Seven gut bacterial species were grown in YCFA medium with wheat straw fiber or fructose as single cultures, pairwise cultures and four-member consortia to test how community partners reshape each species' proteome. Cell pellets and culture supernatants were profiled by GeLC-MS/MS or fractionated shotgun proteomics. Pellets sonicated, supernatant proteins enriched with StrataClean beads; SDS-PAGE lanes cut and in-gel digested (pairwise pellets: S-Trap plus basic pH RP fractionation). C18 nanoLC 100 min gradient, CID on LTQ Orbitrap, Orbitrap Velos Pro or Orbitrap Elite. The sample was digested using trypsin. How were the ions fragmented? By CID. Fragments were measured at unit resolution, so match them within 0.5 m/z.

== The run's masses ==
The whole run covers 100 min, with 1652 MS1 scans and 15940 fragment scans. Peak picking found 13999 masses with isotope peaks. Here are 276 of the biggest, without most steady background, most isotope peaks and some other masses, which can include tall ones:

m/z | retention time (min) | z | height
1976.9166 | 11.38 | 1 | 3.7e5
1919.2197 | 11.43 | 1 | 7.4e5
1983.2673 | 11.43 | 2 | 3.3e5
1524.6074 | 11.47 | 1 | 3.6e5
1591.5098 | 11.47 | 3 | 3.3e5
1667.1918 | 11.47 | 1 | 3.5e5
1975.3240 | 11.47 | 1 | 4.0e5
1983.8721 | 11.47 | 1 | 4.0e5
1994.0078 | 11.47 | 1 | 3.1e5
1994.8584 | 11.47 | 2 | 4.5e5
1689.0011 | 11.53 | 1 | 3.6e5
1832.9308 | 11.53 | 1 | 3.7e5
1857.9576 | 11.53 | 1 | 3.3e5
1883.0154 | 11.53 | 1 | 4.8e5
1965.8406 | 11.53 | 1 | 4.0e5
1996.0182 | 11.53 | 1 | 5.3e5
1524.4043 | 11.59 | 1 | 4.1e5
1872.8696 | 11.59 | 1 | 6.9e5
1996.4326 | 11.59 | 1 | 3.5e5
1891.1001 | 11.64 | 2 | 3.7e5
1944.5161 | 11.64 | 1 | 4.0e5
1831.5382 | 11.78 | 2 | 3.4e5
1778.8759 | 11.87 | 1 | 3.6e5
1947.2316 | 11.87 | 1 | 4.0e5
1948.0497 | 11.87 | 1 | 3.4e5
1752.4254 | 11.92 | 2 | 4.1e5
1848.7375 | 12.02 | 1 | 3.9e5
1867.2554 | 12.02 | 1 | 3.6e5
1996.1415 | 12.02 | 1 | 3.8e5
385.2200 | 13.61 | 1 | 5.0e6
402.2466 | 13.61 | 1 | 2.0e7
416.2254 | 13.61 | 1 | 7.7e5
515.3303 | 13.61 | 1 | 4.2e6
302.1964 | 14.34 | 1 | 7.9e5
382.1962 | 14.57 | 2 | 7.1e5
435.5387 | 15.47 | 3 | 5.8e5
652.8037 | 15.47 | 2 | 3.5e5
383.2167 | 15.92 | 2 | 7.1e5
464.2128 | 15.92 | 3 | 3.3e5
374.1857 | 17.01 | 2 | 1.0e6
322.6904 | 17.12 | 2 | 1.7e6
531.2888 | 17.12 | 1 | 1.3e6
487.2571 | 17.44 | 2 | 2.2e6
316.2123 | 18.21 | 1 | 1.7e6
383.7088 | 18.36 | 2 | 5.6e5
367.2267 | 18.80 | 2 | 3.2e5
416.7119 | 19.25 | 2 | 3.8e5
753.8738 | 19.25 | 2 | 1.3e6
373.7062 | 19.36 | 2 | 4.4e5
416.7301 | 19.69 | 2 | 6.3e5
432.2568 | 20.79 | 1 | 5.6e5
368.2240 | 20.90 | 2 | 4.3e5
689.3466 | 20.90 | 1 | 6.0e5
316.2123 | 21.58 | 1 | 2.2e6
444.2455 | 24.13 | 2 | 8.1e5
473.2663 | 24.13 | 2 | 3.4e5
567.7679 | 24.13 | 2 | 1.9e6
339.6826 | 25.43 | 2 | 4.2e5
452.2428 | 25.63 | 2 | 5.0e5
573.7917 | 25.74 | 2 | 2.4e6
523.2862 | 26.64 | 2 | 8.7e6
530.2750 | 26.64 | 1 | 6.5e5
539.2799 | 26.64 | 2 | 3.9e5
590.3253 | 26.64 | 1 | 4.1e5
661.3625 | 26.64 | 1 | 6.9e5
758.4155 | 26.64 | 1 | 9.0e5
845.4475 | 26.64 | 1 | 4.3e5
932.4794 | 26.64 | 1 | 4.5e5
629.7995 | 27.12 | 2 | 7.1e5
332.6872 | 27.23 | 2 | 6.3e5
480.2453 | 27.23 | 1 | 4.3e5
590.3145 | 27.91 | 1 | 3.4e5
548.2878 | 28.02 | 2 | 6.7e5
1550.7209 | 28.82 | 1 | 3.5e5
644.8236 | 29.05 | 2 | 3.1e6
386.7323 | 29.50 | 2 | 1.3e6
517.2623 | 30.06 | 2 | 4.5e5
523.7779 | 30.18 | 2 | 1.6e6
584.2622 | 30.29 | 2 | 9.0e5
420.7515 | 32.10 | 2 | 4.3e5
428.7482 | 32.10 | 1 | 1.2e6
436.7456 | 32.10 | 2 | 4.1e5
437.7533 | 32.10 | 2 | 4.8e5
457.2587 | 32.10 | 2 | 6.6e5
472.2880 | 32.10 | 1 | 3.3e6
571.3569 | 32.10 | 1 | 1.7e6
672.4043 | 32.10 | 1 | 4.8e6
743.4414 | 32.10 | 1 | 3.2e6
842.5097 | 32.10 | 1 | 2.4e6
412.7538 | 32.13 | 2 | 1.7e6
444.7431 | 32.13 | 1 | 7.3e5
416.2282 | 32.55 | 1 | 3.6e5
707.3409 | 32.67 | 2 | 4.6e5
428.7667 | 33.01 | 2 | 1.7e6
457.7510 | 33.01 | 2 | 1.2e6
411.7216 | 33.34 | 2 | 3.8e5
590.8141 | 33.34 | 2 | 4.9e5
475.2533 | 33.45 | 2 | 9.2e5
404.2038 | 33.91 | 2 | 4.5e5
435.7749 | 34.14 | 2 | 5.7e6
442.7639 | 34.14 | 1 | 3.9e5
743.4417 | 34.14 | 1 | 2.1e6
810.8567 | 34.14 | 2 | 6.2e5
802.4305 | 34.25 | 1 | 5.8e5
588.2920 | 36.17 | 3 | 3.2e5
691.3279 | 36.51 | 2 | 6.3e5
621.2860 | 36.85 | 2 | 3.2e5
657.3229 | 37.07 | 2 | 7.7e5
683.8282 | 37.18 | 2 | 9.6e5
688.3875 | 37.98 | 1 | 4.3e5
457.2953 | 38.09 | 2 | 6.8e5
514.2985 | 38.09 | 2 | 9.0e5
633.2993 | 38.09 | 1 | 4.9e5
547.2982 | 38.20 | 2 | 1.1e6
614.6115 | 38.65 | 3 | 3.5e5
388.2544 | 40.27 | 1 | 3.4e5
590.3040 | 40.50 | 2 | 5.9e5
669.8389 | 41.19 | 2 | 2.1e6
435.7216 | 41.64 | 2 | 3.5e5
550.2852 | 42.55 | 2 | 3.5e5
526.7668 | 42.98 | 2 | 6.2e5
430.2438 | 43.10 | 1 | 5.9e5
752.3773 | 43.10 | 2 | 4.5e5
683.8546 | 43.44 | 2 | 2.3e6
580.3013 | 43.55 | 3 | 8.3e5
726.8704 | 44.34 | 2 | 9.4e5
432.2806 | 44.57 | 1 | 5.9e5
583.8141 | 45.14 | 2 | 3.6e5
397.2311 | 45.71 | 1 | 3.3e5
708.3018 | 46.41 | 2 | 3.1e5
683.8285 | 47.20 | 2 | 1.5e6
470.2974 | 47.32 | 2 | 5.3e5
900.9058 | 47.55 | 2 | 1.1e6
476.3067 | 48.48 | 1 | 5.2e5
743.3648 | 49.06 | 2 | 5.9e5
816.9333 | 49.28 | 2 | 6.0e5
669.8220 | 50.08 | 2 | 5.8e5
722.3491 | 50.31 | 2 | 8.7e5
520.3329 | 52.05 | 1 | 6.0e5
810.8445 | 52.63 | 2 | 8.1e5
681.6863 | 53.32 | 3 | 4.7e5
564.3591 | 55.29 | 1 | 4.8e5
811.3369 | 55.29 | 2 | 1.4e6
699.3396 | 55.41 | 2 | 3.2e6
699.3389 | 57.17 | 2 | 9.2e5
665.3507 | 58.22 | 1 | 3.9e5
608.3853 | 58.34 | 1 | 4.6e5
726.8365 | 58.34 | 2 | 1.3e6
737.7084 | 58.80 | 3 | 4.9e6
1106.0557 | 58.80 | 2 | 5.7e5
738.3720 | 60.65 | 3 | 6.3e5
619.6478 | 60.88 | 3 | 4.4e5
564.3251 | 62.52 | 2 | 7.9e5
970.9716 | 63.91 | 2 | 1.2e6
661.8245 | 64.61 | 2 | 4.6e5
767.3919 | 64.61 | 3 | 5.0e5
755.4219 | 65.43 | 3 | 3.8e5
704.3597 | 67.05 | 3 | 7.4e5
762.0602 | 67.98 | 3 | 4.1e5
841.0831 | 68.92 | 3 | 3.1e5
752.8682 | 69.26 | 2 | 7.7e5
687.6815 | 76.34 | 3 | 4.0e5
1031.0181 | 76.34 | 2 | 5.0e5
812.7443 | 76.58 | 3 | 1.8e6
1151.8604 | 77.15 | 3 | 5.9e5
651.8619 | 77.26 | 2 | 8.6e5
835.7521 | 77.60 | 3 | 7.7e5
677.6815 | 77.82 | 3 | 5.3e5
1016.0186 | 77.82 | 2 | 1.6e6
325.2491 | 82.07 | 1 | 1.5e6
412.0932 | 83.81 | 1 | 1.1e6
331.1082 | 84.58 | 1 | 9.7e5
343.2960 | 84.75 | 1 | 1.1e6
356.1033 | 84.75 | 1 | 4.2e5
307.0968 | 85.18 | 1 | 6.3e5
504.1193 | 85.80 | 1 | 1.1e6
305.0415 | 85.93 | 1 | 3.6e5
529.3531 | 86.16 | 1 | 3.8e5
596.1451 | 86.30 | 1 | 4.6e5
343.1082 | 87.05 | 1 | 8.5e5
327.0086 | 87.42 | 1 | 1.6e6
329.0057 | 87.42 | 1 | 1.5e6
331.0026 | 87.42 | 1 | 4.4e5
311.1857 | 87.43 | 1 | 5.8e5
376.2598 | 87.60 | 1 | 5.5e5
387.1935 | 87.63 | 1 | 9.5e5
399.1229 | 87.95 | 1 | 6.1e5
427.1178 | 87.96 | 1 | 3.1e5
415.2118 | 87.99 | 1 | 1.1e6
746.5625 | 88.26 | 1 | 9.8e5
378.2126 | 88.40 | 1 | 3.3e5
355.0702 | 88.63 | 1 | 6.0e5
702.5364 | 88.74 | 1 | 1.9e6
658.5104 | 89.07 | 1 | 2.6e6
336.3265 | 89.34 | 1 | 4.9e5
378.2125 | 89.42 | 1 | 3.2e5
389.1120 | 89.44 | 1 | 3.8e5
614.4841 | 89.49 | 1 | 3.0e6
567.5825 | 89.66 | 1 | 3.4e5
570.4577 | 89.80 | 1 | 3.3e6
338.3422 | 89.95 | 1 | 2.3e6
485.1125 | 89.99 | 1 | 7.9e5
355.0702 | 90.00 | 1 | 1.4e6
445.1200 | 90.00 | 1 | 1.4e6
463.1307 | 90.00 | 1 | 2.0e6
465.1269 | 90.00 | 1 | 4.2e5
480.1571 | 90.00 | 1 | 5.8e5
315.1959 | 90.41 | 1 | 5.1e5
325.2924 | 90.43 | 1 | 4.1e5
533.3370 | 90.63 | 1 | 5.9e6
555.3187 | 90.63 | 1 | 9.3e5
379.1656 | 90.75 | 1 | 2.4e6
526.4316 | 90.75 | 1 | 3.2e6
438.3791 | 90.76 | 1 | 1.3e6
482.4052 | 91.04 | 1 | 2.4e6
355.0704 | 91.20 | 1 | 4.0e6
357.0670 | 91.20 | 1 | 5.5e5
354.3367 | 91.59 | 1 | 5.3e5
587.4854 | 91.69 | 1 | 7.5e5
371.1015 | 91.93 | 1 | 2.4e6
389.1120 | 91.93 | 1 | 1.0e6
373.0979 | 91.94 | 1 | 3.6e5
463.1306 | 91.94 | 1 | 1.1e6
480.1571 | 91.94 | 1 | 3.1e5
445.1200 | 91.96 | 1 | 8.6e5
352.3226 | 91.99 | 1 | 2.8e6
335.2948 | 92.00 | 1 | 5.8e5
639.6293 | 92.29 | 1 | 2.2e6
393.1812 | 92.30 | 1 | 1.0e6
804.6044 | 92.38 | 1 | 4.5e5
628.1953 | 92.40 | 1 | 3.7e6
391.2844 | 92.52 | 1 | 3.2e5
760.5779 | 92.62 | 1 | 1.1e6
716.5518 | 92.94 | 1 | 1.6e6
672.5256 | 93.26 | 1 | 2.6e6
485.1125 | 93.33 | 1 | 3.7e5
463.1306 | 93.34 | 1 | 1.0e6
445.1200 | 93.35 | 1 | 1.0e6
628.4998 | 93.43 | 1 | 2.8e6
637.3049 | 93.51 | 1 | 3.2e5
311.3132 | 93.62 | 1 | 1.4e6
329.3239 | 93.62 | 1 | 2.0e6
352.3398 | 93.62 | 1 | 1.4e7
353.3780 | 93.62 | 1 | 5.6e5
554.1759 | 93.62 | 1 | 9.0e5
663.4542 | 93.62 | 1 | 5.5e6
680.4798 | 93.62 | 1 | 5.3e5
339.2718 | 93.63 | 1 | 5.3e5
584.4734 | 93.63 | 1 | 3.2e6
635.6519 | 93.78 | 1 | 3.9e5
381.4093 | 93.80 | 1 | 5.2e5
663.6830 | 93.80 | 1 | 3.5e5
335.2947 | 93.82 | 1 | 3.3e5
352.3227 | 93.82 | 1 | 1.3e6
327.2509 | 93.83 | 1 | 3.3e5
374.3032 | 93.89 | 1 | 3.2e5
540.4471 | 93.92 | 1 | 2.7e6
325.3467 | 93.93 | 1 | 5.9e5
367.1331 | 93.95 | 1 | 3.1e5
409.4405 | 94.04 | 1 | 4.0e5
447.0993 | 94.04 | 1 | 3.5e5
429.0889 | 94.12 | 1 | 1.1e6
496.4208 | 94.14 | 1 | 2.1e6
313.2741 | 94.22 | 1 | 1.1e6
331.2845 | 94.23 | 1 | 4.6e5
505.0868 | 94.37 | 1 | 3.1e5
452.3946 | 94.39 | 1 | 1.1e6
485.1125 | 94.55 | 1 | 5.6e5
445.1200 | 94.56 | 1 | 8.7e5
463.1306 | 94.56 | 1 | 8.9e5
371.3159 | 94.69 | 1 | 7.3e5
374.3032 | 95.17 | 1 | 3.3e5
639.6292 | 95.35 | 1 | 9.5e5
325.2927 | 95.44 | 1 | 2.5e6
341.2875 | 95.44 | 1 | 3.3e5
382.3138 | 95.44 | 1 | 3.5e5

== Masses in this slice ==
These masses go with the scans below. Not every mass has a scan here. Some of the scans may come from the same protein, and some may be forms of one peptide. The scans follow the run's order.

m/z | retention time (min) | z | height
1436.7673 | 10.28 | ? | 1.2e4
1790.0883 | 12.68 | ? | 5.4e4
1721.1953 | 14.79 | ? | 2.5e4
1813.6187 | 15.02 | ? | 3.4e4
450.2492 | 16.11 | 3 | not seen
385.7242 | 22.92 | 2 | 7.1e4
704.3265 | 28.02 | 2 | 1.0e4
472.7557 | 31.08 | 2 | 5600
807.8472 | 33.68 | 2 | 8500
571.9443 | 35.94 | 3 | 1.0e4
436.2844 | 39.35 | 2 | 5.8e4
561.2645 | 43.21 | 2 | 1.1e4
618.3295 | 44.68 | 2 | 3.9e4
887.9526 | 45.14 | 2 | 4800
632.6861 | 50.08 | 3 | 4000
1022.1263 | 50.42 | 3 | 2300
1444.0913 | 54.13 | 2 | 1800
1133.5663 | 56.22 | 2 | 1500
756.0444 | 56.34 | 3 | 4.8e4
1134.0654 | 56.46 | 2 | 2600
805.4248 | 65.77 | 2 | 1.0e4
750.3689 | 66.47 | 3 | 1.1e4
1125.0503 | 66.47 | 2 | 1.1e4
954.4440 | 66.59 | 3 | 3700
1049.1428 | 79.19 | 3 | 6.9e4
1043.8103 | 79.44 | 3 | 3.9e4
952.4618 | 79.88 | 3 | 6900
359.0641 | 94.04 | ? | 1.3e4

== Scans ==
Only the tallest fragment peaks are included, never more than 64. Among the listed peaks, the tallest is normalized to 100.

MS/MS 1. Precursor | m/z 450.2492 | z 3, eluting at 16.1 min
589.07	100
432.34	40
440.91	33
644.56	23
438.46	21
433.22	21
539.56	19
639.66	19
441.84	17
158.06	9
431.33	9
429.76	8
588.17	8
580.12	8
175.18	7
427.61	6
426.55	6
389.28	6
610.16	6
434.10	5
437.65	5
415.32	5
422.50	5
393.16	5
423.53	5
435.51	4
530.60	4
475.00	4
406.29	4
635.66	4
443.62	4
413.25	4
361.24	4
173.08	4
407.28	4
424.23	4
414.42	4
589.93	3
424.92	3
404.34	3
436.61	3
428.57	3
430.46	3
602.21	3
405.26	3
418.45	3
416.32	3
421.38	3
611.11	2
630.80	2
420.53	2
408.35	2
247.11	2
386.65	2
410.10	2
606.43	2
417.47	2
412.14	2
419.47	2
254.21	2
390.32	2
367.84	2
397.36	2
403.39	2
Proposed peptide: ATVEITKDDKTK
Assignment confidence: 99%
Source protein: Simple sugar transport system permease protein (SAMN02745229_00493, A0A1M5T6D0, Butyrivibrio fibrisolvens)
Annotation: 539.56 = y9++; 589.07 = y10++; 639.66 = y11++; 173.08 = b2; 429.76 = b8++

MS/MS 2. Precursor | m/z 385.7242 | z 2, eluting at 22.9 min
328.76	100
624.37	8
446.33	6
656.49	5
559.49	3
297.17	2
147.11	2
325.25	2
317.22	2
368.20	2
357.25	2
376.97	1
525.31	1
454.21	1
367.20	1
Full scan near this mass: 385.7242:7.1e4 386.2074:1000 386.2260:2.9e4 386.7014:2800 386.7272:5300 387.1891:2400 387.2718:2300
Proposed peptide: GGPIEAVK
Assignment confidence: 99%
Source protein: DNA-directed RNA polymerase subunit beta' (rpoC, A0A1M5ZRN0, Butyrivibrio fibrisolvens)
Annotation: 147.11 = y1; 317.22 = y3; 446.33 = y4; 559.49 = y5; 656.49 = y6; 328.76 = y6++; 325.25 = b4; 525.31 = b6; 624.37 = b7; 297.17 = a4

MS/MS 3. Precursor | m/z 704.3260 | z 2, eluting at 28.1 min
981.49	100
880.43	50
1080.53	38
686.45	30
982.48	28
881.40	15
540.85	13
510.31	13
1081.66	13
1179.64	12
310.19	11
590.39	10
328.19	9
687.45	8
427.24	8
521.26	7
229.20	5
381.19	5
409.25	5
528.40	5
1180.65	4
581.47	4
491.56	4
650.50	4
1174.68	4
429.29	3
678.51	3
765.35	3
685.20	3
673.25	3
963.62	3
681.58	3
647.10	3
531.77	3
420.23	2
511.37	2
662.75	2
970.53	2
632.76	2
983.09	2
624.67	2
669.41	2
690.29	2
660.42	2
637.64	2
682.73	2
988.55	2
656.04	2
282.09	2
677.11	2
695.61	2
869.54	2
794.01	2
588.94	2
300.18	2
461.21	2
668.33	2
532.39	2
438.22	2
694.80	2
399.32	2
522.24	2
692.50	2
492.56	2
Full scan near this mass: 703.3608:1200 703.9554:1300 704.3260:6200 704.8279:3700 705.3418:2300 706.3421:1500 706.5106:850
Proposed peptide: EVVVTN[+0.9840]DETGESK
Assignment confidence: 99%
Source protein: DNA-directed RNA polymerase subunit beta' (rpoC, A0A1M5ZRN0, Butyrivibrio fibrisolvens)
Annotation: 420.23 = y4; 521.26 = y5; 650.50 = y6; 765.35 = y7; 880.43 = y8; 981.49 = y9; 1080.53 = y10; 540.85 = y10++; 1179.64 = y11; 590.39 = y11++; 229.20 = b2; 328.19 = b3; 427.24 = b4; 528.40 = b5; 988.55 = b9; 1174.68 = b11; 310.19 = b3-H2O; 409.25 = b4-H2O; 510.31 = b5-H2O; 970.53 = b9-H2O; 522.24 = y5 13C; 881.40 = y8 13C; 982.48 = y9 13C; 1081.66 = y10 13C; 1180.65 = y11 13C

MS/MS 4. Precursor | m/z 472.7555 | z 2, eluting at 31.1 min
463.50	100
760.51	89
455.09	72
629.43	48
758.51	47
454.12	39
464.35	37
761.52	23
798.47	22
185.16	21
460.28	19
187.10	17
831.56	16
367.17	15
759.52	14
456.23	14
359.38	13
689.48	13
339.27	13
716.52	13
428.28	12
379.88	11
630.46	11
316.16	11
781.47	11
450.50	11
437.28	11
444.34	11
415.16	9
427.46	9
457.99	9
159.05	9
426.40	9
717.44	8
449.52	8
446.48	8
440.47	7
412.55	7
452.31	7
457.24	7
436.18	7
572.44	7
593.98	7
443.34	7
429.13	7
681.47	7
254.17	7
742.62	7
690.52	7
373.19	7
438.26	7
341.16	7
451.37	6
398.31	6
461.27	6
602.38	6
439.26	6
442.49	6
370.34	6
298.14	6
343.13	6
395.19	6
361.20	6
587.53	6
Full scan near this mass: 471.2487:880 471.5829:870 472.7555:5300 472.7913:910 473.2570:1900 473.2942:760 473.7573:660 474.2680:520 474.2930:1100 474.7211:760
Proposed peptide: DAEGNVLVK
Assignment confidence: 99%
Source protein: DNA-directed RNA polymerase subunit beta' (rpoC, A0A1M5ZRN0, Butyrivibrio fibrisolvens)
Annotation: 359.38 = y3; 572.44 = y5; 629.43 = y6; 758.51 = y7; 379.88 = y7++; 187.10 = b2; 316.16 = b3; 373.19 = b4; 798.47 = b8; 298.14 = b3-H2O; 681.47 = b7-H2O; 781.47 = b8-NH3; 159.05 = a2; 463.50 = precursor-H2O++; 630.46 = y6 13C; 759.52 = y7 13C

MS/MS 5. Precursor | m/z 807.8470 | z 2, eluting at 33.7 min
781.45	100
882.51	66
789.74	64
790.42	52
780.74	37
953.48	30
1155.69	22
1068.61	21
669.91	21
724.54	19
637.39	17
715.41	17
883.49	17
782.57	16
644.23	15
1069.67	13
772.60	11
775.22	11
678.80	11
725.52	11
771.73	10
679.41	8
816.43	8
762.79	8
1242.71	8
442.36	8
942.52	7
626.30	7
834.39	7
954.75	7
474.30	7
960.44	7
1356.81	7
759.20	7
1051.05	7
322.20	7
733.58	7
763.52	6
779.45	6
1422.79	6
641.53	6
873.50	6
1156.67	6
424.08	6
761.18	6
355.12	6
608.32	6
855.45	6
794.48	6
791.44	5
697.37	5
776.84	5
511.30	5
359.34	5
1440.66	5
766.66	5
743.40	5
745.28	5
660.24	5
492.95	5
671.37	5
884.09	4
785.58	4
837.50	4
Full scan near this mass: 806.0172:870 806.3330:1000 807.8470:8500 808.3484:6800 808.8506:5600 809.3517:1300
Proposed peptide: EEGGSSDATGSYDAIR
Assignment confidence: 99%
Source protein: Raffinose/stachyose/melibiose transport system substrate-binding protein (SAMN02745229_01877, A0A1M5Z072, Butyrivibrio fibrisolvens)
Annotation: 359.34 = y3; 474.30 = y4; 637.39 = y5; 724.54 = y6; 781.45 = y7; 882.51 = y8; 953.48 = y9; 1068.61 = y10; 1155.69 = y11; 1242.71 = y12; 1356.81 = y14; 678.80 = y14++; 743.40 = y15++; 834.39 = b9; 1440.66 = b15; 763.52 = y7-H2O; 669.91 = y14-H2O++; 355.12 = b4-H2O; 644.23 = b7-H2O; 715.41 = b8-H2O; 816.43 = b9-H2O; 873.50 = b10-H2O; 960.44 = b11-H2O; 1422.79 = b15-H2O; 725.52 = y6 13C; 782.57 = y7 13C; 883.49 = y8 13C; 1069.67 = y10 13C; 1156.67 = y11 13C

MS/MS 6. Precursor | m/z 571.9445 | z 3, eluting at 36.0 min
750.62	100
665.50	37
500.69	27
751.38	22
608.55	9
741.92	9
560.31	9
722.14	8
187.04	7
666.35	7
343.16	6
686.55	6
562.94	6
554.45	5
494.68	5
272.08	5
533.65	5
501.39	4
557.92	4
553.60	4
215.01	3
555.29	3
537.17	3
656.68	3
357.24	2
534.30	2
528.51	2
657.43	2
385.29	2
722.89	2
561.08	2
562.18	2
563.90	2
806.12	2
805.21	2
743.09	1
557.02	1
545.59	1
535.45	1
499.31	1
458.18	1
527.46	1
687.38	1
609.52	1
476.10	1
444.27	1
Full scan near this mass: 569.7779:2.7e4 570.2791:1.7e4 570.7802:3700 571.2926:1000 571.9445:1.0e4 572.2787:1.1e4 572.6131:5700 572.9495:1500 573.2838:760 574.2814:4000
Proposed peptide: DVGLNTDEHFKDPAR
Assignment confidence: 95%
Source protein: DNA-directed RNA polymerase subunit beta' (rpoC, A0A1M5ZRN0, Butyrivibrio fibrisolvens)
Annotation: 343.16 = y3; 557.92 = y9++; 608.55 = y10++; 665.50 = y11++; 750.62 = y13++; 215.01 = b2; 272.08 = b3; 385.29 = b4; 686.55 = b12++; 187.04 = a2; 500.69 = y8++ or y13+++

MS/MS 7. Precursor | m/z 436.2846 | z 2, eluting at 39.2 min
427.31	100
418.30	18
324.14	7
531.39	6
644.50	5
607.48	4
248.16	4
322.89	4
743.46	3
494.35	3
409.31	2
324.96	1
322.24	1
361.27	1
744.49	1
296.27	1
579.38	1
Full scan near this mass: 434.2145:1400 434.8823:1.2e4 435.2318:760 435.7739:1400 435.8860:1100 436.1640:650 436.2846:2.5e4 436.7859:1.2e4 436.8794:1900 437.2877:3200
Proposed peptide: QVILGITK
Assignment confidence: 50%
Close rivals: QVLLGITK, probability 50%
Source protein: DNA-directed RNA polymerase subunit beta' (rpoC, A0A1M5ZRN0, Butyrivibrio fibrisolvens)
Annotation, assuming the first: 248.16 = y2; 361.27 = y3; 418.30 = y4; 531.39 = y5; 644.50 = y6; 322.89 = y6++; 743.46 = y7; 324.14 = b3-NH3; 494.35 = b5-NH3; 607.48 = b6-NH3; 427.31 = precursor-H2O++; 744.49 = y7 13C

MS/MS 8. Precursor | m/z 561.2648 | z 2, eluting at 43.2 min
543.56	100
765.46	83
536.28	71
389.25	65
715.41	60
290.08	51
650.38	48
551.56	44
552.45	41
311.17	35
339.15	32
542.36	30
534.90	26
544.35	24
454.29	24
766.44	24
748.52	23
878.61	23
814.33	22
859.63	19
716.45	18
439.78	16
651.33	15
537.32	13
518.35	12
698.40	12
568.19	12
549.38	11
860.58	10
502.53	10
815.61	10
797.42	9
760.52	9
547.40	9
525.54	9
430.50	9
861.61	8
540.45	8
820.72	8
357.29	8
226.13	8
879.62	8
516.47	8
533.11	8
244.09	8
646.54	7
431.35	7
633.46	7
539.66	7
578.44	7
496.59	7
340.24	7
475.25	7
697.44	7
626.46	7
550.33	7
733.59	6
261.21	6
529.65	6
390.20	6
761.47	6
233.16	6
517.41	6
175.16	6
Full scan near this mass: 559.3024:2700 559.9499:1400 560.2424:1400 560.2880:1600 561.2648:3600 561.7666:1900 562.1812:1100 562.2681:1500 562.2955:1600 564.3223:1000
Proposed peptide: ENIDNFVDR
Assignment confidence: 99%
Source protein: Trigger factor (SAMN04488494_2675, A0A1M7LS24, Xylanibacter ruminicola)
Annotation: 175.16 = y1; 290.08 = y2; 389.25 = y3; 536.28 = y4; 650.38 = y5; 765.46 = y6; 878.61 = y7; 439.78 = y7++; 244.09 = b2; 357.29 = b3; 518.35 = y4-H2O; 633.46 = y5-NH3; 226.13 = b2-H2O; 339.15 = b3-H2O; 454.29 = b4-H2O; 568.19 = b5-H2O; 715.41 = b6-H2O; 814.33 = b7-H2O; 390.20 = y3 13C; 537.32 = y4 13C; 651.33 = y5 13C; 716.45 = b6-H2O 13C; 766.44 = y6 13C; 879.62 = y7 13C

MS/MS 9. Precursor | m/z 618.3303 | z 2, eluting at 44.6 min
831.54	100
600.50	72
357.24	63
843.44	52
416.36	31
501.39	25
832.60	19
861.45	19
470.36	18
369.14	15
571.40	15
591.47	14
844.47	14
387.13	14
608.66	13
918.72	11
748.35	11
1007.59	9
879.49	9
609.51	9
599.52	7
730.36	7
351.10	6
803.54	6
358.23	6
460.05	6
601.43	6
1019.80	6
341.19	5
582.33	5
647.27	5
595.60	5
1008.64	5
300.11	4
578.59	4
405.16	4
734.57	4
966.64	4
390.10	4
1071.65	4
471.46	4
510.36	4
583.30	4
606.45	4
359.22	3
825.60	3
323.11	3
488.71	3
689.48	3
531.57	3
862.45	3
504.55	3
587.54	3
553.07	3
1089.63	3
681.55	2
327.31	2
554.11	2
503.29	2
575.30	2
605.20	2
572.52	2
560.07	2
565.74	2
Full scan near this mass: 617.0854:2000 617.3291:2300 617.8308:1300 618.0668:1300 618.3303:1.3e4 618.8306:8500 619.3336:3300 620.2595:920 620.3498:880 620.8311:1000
Proposed peptide: ESTSPYTIPIK
Assignment confidence: 99%
Source protein: Simple sugar transport system permease protein (SAMN02745229_00493, A0A1M5T6D0, Butyrivibrio fibrisolvens)
Annotation: 357.24 = y3; 470.36 = y4; 571.40 = y5; 734.57 = y6; 831.54 = y7; 416.36 = y7++; 918.72 = y8; 510.36 = y9++; 405.16 = b4; 879.49 = b8; 501.39 = y9-H2O++; 300.11 = b3-H2O; 387.13 = b4-H2O; 647.27 = b6-H2O; 748.35 = b7-H2O; 861.45 = b8-H2O; 1071.65 = b10-H2O; 358.23 = y3 13C; 471.46 = y4 13C; 572.52 = y5 13C; 832.60 = y7 13C; 862.45 = b8-H2O 13C

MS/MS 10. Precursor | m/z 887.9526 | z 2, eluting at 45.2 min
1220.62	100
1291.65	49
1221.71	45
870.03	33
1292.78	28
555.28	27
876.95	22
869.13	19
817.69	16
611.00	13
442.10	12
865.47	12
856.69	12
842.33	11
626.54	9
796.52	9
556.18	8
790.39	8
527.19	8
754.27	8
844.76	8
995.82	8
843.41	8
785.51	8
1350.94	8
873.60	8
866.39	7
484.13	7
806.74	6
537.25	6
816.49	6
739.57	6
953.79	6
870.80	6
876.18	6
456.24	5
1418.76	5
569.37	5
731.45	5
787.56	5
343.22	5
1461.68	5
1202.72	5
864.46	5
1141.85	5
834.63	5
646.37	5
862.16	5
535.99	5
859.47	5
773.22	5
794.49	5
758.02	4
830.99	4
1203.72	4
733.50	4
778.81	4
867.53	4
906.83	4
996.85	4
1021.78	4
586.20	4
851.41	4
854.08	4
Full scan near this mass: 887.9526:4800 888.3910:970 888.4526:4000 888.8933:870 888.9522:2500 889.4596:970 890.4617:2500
Proposed peptide: IAEGIAPQLQQNSDYK
Assignment confidence: 99%
Source protein: Trigger factor (SAMN04488494_2675, A0A1M7LS24, Xylanibacter ruminicola)
Annotation: 626.54 = y5; 754.27 = y6; 1220.62 = y10; 611.00 = y10++; 1291.65 = y11; 646.37 = y11++; 1461.68 = y13; 731.45 = y13++; 484.13 = b5; 555.28 = b6; 1021.78 = b10; 864.46 = y7-H2O; 1202.72 = y10-H2O; 537.25 = b6-H2O; 343.22 = a4; 456.24 = a5; 527.19 = a6; 865.47 = y7-NH3 or a9; 556.18 = b6 13C; 1221.71 = y10 13C; 1292.78 = y11 13C

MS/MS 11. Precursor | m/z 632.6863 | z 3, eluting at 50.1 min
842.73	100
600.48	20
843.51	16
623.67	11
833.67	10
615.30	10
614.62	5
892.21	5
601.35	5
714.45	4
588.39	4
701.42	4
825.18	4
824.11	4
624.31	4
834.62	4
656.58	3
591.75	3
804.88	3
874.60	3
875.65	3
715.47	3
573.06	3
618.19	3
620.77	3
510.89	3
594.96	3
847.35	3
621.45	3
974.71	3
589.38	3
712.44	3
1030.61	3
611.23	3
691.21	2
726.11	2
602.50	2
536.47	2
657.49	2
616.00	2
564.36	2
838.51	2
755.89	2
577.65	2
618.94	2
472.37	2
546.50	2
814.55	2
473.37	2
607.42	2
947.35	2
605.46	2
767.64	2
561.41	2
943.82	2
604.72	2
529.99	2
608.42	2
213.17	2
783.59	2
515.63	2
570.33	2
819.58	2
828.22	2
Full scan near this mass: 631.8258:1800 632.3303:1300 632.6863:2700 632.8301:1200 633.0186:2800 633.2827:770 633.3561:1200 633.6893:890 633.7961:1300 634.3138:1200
Proposed peptide: LVNGKPEVDTQ[+0.9840]LQALAAK
Assignment confidence: 55%
Close rivals: LVN[+0.9840]GKPEVDTQLQALAAK, probability 40%
Source protein: Raffinose/stachyose/melibiose transport system substrate-binding protein (SAMN02745229_01877, A0A1M5Z072, Butyrivibrio fibrisolvens)
Annotation, assuming the first: 714.45 = y7; 842.73 = y16++; 892.21 = y17++; 591.75 = b11++; 712.44 = b13++; 833.67 = y16-H2O++

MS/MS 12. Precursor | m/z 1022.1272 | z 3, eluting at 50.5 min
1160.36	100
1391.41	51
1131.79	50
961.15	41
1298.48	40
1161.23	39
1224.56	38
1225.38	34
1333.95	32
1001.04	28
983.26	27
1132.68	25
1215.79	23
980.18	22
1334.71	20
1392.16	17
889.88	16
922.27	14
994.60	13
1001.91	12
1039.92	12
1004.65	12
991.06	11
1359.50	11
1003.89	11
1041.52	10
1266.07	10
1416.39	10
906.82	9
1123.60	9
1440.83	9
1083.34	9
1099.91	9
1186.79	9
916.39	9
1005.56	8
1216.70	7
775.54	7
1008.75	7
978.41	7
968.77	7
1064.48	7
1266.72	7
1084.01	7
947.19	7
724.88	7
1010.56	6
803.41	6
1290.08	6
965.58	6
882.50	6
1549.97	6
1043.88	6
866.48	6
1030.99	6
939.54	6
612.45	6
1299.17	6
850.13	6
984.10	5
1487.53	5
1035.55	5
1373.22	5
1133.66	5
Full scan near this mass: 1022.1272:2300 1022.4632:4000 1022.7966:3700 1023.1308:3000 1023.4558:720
Proposed peptide: ALVDAM[+15.9949]EGPSINSTITM[+15.9949]DDGGATDHVAESK
Assignment confidence: 98%
Source protein: DUF3160 domain-containing protein (SAMN02745229_03167, A0A1M6BJ46, Butyrivibrio fibrisolvens)
Annotation: 724.88 = y14++; 983.26 = y19++; 1039.92 = y20++; 1083.34 = y21++; 1131.79 = y22++; 1160.36 = y23++; 1224.56 = y24++; 1298.48 = y25++; 1333.95 = y26++; 1391.41 = y27++; 1440.83 = y28++; 961.15 = y28+++; 803.41 = b8; 1266.72 = b25++; 1416.39 = b28++; 939.54 = y9-H2O

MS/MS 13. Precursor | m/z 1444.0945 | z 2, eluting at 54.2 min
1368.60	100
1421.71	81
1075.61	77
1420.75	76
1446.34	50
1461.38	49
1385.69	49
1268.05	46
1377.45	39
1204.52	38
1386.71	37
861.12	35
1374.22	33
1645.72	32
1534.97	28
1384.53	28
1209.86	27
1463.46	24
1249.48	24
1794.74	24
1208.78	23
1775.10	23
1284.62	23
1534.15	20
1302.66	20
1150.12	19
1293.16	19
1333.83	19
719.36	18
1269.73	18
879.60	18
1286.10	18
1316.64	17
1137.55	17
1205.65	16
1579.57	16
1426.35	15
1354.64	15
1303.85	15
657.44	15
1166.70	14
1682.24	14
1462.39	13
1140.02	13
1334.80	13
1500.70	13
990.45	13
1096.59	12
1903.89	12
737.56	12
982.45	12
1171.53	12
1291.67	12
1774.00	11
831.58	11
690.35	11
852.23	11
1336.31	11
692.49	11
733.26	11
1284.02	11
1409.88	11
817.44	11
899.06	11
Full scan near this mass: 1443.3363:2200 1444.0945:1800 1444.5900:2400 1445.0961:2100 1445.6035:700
Proposed peptide: YSLEEDETEEEISEEDEENRENAV
Assignment confidence: 90%
Source protein: Solute:Na+ symporter, SSS family (SAMN02745229_02467, A0A1M5ZMT9, Butyrivibrio fibrisolvens)
Annotation: 831.58 = y7; 1075.61 = y9; 1204.52 = y10; 1333.83 = y11; 1420.75 = y12; 737.56 = b6; 1096.59 = b9; 1354.64 = b11; 1385.69 = b23++; 1316.64 = y11-NH3; 1903.89 = y16-NH3; 719.36 = b6-H2O; 1794.74 = b15-H2O; 1205.65 = y10 13C; 1334.80 = y11 13C; 1421.71 = y12 13C

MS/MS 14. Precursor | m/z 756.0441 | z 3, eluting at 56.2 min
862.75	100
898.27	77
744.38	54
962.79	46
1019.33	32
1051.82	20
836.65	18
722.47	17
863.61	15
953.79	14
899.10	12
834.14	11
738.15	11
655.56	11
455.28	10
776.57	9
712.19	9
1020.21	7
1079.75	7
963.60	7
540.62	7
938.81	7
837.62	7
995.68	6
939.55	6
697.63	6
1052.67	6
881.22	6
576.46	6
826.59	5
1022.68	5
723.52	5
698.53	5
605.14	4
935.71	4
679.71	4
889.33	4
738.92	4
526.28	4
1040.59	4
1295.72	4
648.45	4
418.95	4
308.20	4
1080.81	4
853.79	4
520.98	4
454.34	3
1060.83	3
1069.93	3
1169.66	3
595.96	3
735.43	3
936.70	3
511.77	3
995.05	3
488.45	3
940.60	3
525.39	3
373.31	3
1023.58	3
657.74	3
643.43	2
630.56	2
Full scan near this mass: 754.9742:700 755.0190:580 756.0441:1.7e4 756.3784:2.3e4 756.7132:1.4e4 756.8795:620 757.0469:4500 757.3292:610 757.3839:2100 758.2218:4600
Proposed peptide: QTIEAGDELTEGSVNPHDLLK
Assignment confidence: 99%
Source protein: DNA-directed RNA polymerase subunit beta' (rpoC, A0A1M5ZRN0, Butyrivibrio fibrisolvens)
Annotation: 373.31 = y3; 488.45 = y4; 722.47 = y6; 836.65 = y7; 935.71 = y8; 1022.68 = y9; 1079.75 = y10; 540.62 = y10++; 605.14 = y11++; 655.56 = y12++; 712.19 = y13++; 776.57 = y14++; 834.14 = y15++; 862.75 = y16++; 898.27 = y17++; 962.79 = y18++; 1019.33 = y19++; 1069.93 = y20++; 953.79 = y18-H2O++; 454.34 = b4-H2O; 455.28 = b4-NH3; 525.39 = b5-H2O; 939.55 = b9-H2O; 1040.59 = b10-H2O; 1169.66 = b11-H2O; 1051.82 = b20-H2O++; 723.52 = y6 13C; 837.62 = y7 13C; 936.70 = y8 13C; 1023.58 = y9 13C; 1080.81 = y10 13C

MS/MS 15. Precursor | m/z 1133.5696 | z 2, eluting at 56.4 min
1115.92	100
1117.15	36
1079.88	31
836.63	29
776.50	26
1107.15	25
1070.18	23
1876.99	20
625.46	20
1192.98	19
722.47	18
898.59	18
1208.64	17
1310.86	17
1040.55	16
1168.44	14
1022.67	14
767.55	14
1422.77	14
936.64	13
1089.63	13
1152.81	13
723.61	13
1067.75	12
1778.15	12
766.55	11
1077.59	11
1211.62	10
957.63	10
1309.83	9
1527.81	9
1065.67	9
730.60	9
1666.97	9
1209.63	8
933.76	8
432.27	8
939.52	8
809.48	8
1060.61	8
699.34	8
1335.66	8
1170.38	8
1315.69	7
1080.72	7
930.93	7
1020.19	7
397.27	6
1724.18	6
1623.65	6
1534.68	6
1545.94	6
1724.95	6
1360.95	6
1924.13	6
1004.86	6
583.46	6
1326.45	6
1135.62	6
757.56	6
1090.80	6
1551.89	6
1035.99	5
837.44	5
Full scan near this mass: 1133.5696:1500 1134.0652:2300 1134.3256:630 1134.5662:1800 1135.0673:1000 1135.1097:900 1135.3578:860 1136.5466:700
The same neutral mass as scan 14, in a different charge state and at about the same time. Recurring here: scan 14's y6, y7, y9, y10 and y14++.
Proposed peptide: QTIEAGDELTEGSVNPHDLLK
Assignment confidence: 90%
Source protein: DNA-directed RNA polymerase subunit beta' (rpoC, A0A1M5ZRN0, Butyrivibrio fibrisolvens)
Annotation: 625.46 = y5; 722.47 = y6; 836.63 = y7; 1022.67 = y9; 1079.88 = y10; 1208.64 = y11; 1309.83 = y12; 1422.77 = y13; 1551.89 = y14; 776.50 = y14++; 1666.97 = y15; 1924.13 = y18; 957.63 = b9; 767.55 = y14-H2O++; 583.46 = b6-NH3; 939.52 = b9-H2O; 1040.55 = b10-H2O; 1527.81 = b15-NH3; 1623.65 = b16-H2O; 1876.99 = b18-NH3; 837.44 = y7 13C; 1080.72 = y10 13C; 1209.63 = y11 13C

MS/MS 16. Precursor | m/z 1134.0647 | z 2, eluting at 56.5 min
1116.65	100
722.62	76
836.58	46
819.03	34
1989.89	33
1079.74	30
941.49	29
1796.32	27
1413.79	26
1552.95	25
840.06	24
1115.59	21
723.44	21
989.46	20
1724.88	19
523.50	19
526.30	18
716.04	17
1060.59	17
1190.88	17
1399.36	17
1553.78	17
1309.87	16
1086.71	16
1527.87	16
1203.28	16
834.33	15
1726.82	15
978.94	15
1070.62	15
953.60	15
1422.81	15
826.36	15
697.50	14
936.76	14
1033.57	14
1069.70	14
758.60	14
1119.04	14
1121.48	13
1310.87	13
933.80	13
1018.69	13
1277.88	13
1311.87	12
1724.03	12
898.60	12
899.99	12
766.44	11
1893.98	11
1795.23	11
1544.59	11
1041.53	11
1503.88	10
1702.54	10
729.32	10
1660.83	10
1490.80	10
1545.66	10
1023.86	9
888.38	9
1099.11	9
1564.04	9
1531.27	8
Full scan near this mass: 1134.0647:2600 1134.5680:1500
Proposed peptide: QTIEAGDELTEGSVNPHDLLK picked at isotope +1
Assignment confidence: 99%
Source protein: DNA-directed RNA polymerase subunit beta' (rpoC, A0A1M5ZRN0, Butyrivibrio fibrisolvens)
Annotation: 722.62 = y6; 836.58 = y7; 1079.74 = y10; 1309.87 = y12; 1422.81 = y13; 834.33 = y15++; 1724.03 = y16; 1795.23 = y17; 1069.70 = y20++; 1893.98 = b18; 526.30 = b5-NH3; 697.50 = b7-H2O; 826.36 = b8-H2O; 1041.53 = b10-NH3; 1413.79 = b14-NH3; 1527.87 = b15-NH3; 723.44 = y6 13C; 1310.87 = y12 13C

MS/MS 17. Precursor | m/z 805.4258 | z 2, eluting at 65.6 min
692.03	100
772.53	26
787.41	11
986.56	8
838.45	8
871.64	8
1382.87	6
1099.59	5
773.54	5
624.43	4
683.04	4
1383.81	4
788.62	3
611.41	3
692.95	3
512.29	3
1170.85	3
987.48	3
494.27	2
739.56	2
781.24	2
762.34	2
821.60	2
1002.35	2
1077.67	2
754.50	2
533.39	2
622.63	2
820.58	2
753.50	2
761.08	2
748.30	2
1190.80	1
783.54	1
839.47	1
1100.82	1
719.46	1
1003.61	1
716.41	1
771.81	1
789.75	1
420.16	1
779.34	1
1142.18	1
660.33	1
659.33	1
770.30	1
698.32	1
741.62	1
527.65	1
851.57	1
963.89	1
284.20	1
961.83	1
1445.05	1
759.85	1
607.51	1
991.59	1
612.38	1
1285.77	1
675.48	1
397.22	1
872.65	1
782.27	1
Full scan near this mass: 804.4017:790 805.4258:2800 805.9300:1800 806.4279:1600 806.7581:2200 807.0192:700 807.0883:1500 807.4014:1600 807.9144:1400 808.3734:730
Proposed peptide: NLPDALDVPAALGSEK
Assignment confidence: 99%
Source protein: DUF3160 domain-containing protein (SAMN02745229_03167, A0A1M6BJ46, Butyrivibrio fibrisolvens)
Annotation: 772.53 = y8; 871.64 = y9; 986.56 = y10; 1099.59 = y11; 1170.85 = y12; 1382.87 = y14; 692.03 = y14++; 624.43 = b6; 739.56 = b7; 838.45 = b8; 683.04 = y14-H2O++; 494.27 = b5-NH3; 821.60 = b8-NH3; 773.54 = y8 13C; 839.47 = b8 13C; 872.65 = y9 13C; 987.48 = y10 13C; 1383.81 = y14 13C

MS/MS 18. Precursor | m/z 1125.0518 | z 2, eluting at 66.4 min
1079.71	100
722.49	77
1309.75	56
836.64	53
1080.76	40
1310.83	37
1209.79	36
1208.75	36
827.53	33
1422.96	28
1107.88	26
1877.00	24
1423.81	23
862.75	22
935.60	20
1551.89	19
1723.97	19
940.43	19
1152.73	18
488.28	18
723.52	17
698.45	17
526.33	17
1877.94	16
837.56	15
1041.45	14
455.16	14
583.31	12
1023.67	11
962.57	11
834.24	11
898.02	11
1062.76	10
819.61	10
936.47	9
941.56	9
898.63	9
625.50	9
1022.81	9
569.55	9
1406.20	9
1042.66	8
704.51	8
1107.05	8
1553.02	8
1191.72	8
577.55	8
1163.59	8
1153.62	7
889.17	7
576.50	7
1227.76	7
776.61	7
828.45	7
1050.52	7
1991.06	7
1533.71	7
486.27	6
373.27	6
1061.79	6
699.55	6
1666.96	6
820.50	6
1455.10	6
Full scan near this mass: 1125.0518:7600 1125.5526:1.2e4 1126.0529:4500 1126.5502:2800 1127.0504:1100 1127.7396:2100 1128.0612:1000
Relative to scan 14, this peptide measures about 17.02 Da lighter. Recurring here: that scan's y8, y9, y10, y14++, y15++, y16++, y17++ and y18++.
Proposed peptide: [-17.0265]-QTIEAGDELTEGSVNPHDLLK
Assignment confidence: 99%
Source protein: DNA-directed RNA polymerase subunit beta' (rpoC, A0A1M5ZRN0, Butyrivibrio fibrisolvens)
Annotation: 373.27 = y3; 488.28 = y4; 625.50 = y5; 722.49 = y6; 836.64 = y7; 935.60 = y8; 1022.81 = y9; 1079.71 = y10; 1208.75 = y11; 1309.75 = y12; 1422.96 = y13; 1551.89 = y14; 776.61 = y14++; 1666.96 = y15; 834.24 = y15++; 1723.97 = y16; 862.75 = y16++; 898.02 = y17++; 962.57 = y18++; 526.33 = b5; 583.31 = b6; 698.45 = b7; 827.53 = b8; 940.43 = b9; 1041.45 = b10; 1227.76 = b12; 1877.00 = b18; 704.51 = y6-H2O; 819.61 = y7-NH3; 1061.79 = y10-H2O; 1062.76 = y10-NH3; 1191.72 = y11-NH3; 889.17 = y17-H2O++; 1023.67 = b10-H2O; 1152.73 = b11-H2O; 699.55 = b7 13C; 723.52 = y6 13C; 820.50 = y7-NH3 13C; 828.45 = b8 13C; 837.56 = y7 13C; 936.47 = y8 13C; 941.56 = b9 13C; 1080.76 = y10 13C; 1310.83 = y12 13C; 1423.81 = y13 13C; 1553.02 = y14 13C; 1877.94 = b18 13C

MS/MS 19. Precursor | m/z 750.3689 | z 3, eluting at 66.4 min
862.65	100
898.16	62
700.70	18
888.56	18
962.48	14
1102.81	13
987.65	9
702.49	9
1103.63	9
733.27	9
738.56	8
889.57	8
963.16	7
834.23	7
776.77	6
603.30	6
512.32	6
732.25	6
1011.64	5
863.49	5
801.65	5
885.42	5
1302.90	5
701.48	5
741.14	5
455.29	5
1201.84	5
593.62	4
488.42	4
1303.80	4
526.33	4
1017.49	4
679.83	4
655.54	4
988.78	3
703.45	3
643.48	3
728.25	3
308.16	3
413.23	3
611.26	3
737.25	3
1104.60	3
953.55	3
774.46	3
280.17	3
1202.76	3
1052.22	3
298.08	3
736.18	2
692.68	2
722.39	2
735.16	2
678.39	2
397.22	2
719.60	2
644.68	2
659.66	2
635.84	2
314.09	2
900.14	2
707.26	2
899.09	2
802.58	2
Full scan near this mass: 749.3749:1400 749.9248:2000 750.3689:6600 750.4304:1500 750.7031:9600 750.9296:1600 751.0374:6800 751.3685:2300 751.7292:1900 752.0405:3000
Same neutral mass as scan 18, in a different charge state and at about the same time. The peaks in common include that scan's b5, y4, y6, y16++, y17++ and y18++.
Proposed peptide: [-17.0265]-QTIEAGDELTEGSVNPHDLLK
Assignment confidence: 90%
Source protein: DNA-directed RNA polymerase subunit beta' (rpoC, A0A1M5ZRN0, Butyrivibrio fibrisolvens)
Annotation: 488.42 = y4; 722.39 = y6; 655.54 = y12++; 862.65 = y16++; 898.16 = y17++; 962.48 = y18++; 455.29 = b4; 526.33 = b5; 1052.22 = b20++; 308.16 = b3-H2O; 298.08 = a3

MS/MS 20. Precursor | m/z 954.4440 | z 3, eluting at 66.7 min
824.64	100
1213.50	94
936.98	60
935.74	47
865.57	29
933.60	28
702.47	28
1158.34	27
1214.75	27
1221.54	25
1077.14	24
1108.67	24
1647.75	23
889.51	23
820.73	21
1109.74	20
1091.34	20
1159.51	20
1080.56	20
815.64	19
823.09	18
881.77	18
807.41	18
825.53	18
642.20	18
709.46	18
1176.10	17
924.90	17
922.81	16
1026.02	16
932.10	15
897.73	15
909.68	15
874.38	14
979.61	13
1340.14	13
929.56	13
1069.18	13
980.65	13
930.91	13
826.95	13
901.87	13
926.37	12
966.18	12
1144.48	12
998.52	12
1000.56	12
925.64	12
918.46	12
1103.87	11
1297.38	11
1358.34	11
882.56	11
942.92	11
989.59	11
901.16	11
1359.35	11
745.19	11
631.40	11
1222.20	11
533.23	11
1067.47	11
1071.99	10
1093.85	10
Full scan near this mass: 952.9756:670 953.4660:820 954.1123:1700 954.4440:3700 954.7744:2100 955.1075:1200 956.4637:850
Proposed peptide: AQFAQYGM[+15.9949]SNVPDDVLENYANEQLK picked at isotope +1
Assignment confidence: 95%
Source protein: Trigger factor (SAMN04488494_2675, A0A1M7LS24, Xylanibacter ruminicola)
Annotation: 631.40 = y5; 702.47 = y6; 865.57 = y7; 979.61 = y8; 1108.67 = y9; 1221.54 = y10; 1647.75 = y14; 824.64 = y14++; 874.38 = y15++; 930.91 = y16++; 1158.34 = y20++; 1222.20 = y21++; 1000.56 = b9; 1213.50 = b11; 820.73 = b15++; 998.52 = b18++; 989.59 = b18-H2O++; 709.46 = b6 or y12-H2O++; 1109.74 = y9 13C

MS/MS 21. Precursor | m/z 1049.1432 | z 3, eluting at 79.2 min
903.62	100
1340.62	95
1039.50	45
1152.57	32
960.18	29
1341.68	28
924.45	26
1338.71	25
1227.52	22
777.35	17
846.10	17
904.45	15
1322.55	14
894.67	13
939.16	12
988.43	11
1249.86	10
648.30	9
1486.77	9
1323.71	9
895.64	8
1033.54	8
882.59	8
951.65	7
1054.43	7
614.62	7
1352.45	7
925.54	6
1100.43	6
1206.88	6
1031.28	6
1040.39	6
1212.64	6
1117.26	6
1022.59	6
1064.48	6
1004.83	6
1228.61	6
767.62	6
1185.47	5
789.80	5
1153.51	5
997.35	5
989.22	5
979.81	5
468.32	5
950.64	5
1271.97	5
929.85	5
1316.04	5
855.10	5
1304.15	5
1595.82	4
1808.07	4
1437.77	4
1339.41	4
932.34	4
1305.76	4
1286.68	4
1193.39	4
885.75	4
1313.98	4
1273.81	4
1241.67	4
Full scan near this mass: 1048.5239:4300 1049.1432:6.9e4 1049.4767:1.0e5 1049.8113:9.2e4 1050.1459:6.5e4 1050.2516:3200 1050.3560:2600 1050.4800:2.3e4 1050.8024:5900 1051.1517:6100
Proposed peptide: VM[+15.9949]VDESGDTNYLPGTLVSVLDFEDDNER
Assignment confidence: 90%
Source protein: DNA-directed RNA polymerase subunit beta' (rpoC, A0A1M5ZRN0, Butyrivibrio fibrisolvens)
Annotation: 648.30 = y5; 777.35 = y6; 924.45 = y7; 1039.50 = y8; 1152.57 = y9; 1338.71 = y11; 903.62 = y16++; 960.18 = y17++; 1206.88 = y21++; 1064.48 = b10; 1227.52 = b11; 1340.62 = b12; 1595.82 = b15; 1249.86 = b23++; 894.67 = y16-H2O++; 932.34 = b9-H2O; 1322.55 = b12-H2O; 939.16 = b18-H2O++; 988.43 = b19-H2O++; 846.10 = b16-H2O++ or y15-H2O++; 925.54 = y7 13C; 1040.39 = y8 13C; 1153.51 = y9 13C; 1228.61 = b11 13C; 1323.71 = b12-H2O 13C; 1341.68 = b12 13C

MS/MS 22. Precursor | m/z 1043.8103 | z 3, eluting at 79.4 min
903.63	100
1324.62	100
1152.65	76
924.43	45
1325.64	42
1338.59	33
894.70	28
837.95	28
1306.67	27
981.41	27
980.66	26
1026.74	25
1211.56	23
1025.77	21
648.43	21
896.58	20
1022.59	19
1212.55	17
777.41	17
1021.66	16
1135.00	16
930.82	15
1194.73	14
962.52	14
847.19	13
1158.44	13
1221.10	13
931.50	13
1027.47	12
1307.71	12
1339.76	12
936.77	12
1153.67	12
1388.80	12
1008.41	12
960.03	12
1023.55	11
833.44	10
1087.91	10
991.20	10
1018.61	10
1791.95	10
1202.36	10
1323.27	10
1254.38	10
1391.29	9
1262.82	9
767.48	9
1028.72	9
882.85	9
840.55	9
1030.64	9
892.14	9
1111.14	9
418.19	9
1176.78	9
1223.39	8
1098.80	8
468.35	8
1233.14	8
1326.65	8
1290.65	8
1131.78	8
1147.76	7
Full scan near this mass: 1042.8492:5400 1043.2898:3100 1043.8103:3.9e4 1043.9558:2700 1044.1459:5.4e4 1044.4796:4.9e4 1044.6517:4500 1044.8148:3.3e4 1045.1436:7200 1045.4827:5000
Against scan 21, the neutral mass is about 16.00 Da lighter. The peaks in common include that scan's y5, y6, y7, y9, y11, y16++ and y17++. Moved by the same mass: that scan's b11 to 1211.56, b12 to 1324.62.
Proposed peptide: VMVDESGDTNYLPGTLVSVLDFEDDNER
Assignment confidence: 90%
Source protein: DNA-directed RNA polymerase subunit beta' (rpoC, A0A1M5ZRN0, Butyrivibrio fibrisolvens)
Annotation: 418.19 = y3; 648.43 = y5; 777.41 = y6; 924.43 = y7; 1152.65 = y9; 1338.59 = y11; 903.63 = y16++; 960.03 = y17++; 1098.80 = y19++; 833.44 = b8; 1211.56 = b11; 1324.62 = b12; 847.19 = b16++; 1791.95 = b17; 896.58 = b17++; 1306.67 = b12-H2O; 837.95 = b16-H2O++; 980.66 = b19-H2O++; 1153.67 = y9 13C; 1212.55 = b11 13C; 1307.71 = b12-H2O 13C; 1325.64 = b12 13C; 1339.76 = y11 13C

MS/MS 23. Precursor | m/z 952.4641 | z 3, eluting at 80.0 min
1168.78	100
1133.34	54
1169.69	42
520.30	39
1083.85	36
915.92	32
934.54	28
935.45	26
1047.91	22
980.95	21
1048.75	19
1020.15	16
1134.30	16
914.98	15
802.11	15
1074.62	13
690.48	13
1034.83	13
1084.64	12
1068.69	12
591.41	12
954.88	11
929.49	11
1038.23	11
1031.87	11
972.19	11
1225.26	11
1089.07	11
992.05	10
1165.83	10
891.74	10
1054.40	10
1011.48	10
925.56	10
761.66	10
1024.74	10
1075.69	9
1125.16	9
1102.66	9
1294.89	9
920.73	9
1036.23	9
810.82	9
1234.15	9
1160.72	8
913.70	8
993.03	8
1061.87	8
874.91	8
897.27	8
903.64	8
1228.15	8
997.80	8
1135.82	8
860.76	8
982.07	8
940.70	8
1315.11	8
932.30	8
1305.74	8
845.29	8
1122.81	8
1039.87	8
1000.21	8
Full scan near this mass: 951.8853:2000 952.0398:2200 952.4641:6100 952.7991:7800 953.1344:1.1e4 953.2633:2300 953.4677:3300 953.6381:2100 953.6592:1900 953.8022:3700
Proposed peptide: QVPQDFENADDLTFVFDIAVAPEFK
Assignment confidence: 90%
Source protein: Trigger factor (SAMN04488494_2675, A0A1M7LS24, Xylanibacter ruminicola)
Annotation: 520.30 = y4; 591.41 = y5; 690.48 = y6; 761.66 = y7; 860.76 = b15++; 1083.85 = b19++; 1133.34 = b20++; 1168.78 = b21++; 1305.74 = y23-H2O++; 1011.48 = b9-H2O

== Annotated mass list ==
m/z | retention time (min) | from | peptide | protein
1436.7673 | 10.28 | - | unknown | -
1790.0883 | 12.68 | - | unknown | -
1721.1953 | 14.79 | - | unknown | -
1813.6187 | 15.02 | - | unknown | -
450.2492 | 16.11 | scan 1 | ATVEITKDDKTK | Simple sugar transport system permease protein (A0A1M5T6D0)
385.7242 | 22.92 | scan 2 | GGPIEAVK | rpoC
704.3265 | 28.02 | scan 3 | EVVVTN[+0.9840]DETGESK | rpoC
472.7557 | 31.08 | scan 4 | DAEGNVLVK | rpoC
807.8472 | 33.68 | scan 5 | EEGGSSDATGSYDAIR | Raffinose/stachyose/melibiose transport system substrate-binding protein (A0A1M5Z072)
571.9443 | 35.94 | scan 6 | DVGLNTDEHFKDPAR | rpoC
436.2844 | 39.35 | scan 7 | QVILGITK (I or L uncertain) | rpoC
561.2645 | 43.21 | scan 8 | ENIDNFVDR | Trigger factor (A0A1M7LS24)
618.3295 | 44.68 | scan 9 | ESTSPYTIPIK | Simple sugar transport system permease protein (A0A1M5T6D0)
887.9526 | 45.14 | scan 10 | IAEGIAPQLQQNSDYK | Trigger factor (A0A1M7LS24)
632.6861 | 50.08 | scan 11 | LVNGKPEVDTQ[+0.9840]LQALAAK (site uncertain) | Raffinose/stachyose/melibiose transport system substrate-binding protein (A0A1M5Z072)
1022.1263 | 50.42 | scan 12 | ALVDAM[+15.9949]EGPSINSTITM[+15.9949]DDGGATDHVAESK | DUF3160 domain-containing protein (A0A1M6BJ46)
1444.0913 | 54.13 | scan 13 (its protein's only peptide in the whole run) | YSLEEDETEEEISEEDEENRENAV | Solute:Na+ symporter, SSS family (A0A1M5ZMT9) (rests on one peptide)
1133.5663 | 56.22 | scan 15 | QTIEAGDELTEGSVNPHDLLK | rpoC
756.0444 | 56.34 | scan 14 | QTIEAGDELTEGSVNPHDLLK | rpoC
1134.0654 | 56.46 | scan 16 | QTIEAGDELTEGSVNPHDLLK picked at isotope +1 | rpoC
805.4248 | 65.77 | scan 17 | NLPDALDVPAALGSEK | DUF3160 domain-containing protein (A0A1M6BJ46)
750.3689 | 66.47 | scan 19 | [-17.0265]-QTIEAGDELTEGSVNPHDLLK | rpoC
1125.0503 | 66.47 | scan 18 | [-17.0265]-QTIEAGDELTEGSVNPHDLLK | rpoC
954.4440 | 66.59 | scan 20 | AQFAQYGM[+15.9949]SNVPDDVLENYANEQLK picked at isotope +1 | Trigger factor (A0A1M7LS24)
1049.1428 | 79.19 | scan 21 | VM[+15.9949]VDESGDTNYLPGTLVSVLDFEDDNER | rpoC
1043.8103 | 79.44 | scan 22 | VMVDESGDTNYLPGTLVSVLDFEDDNER | rpoC
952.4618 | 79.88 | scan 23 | QVPQDFENADDLTFVFDIAVAPEFK | Trigger factor (A0A1M7LS24)
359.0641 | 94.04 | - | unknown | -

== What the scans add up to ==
- Scans 1 and 9: 2 peptides of Simple sugar transport system permease protein (SAMN02745229_00493, A0A1M5T6D0, Butyrivibrio fibrisolvens). These scans cover residues 171-181 and 368-379 of its 385 residues.
- Scans 2, 3, 4, 6, 7, 14, 15, 16, 18, 19, 21 and 22: 7 peptides of DNA-directed RNA polymerase subunit beta' (rpoC, A0A1M5ZRN0, Butyrivibrio fibrisolvens). These scans cover residues 857-865, 887-894, 997-1009, 1025-1045, 1087-1114, 1127-1134 and 1191-1205 of its 1242 residues.
- Scans 5 and 11: 2 peptides of Raffinose/stachyose/melibiose transport system substrate-binding protein (SAMN02745229_01877, A0A1M5Z072, Butyrivibrio fibrisolvens). These scans cover residues 35-68 of its 435 residues.
- Scans 8, 10, 20 and 23: 4 peptides of Trigger factor (SAMN04488494_2675, A0A1M7LS24, Xylanibacter ruminicola). These scans cover residues 97-121, 288-303, 385-409 and 412-420 of its 453 residues.
- Scans 12 and 17: 2 peptides of DUF3160 domain-containing protein (SAMN02745229_03167, A0A1M6BJ46, Butyrivibrio fibrisolvens). These scans cover residues 374-403 and 437-452 of its 757 residues.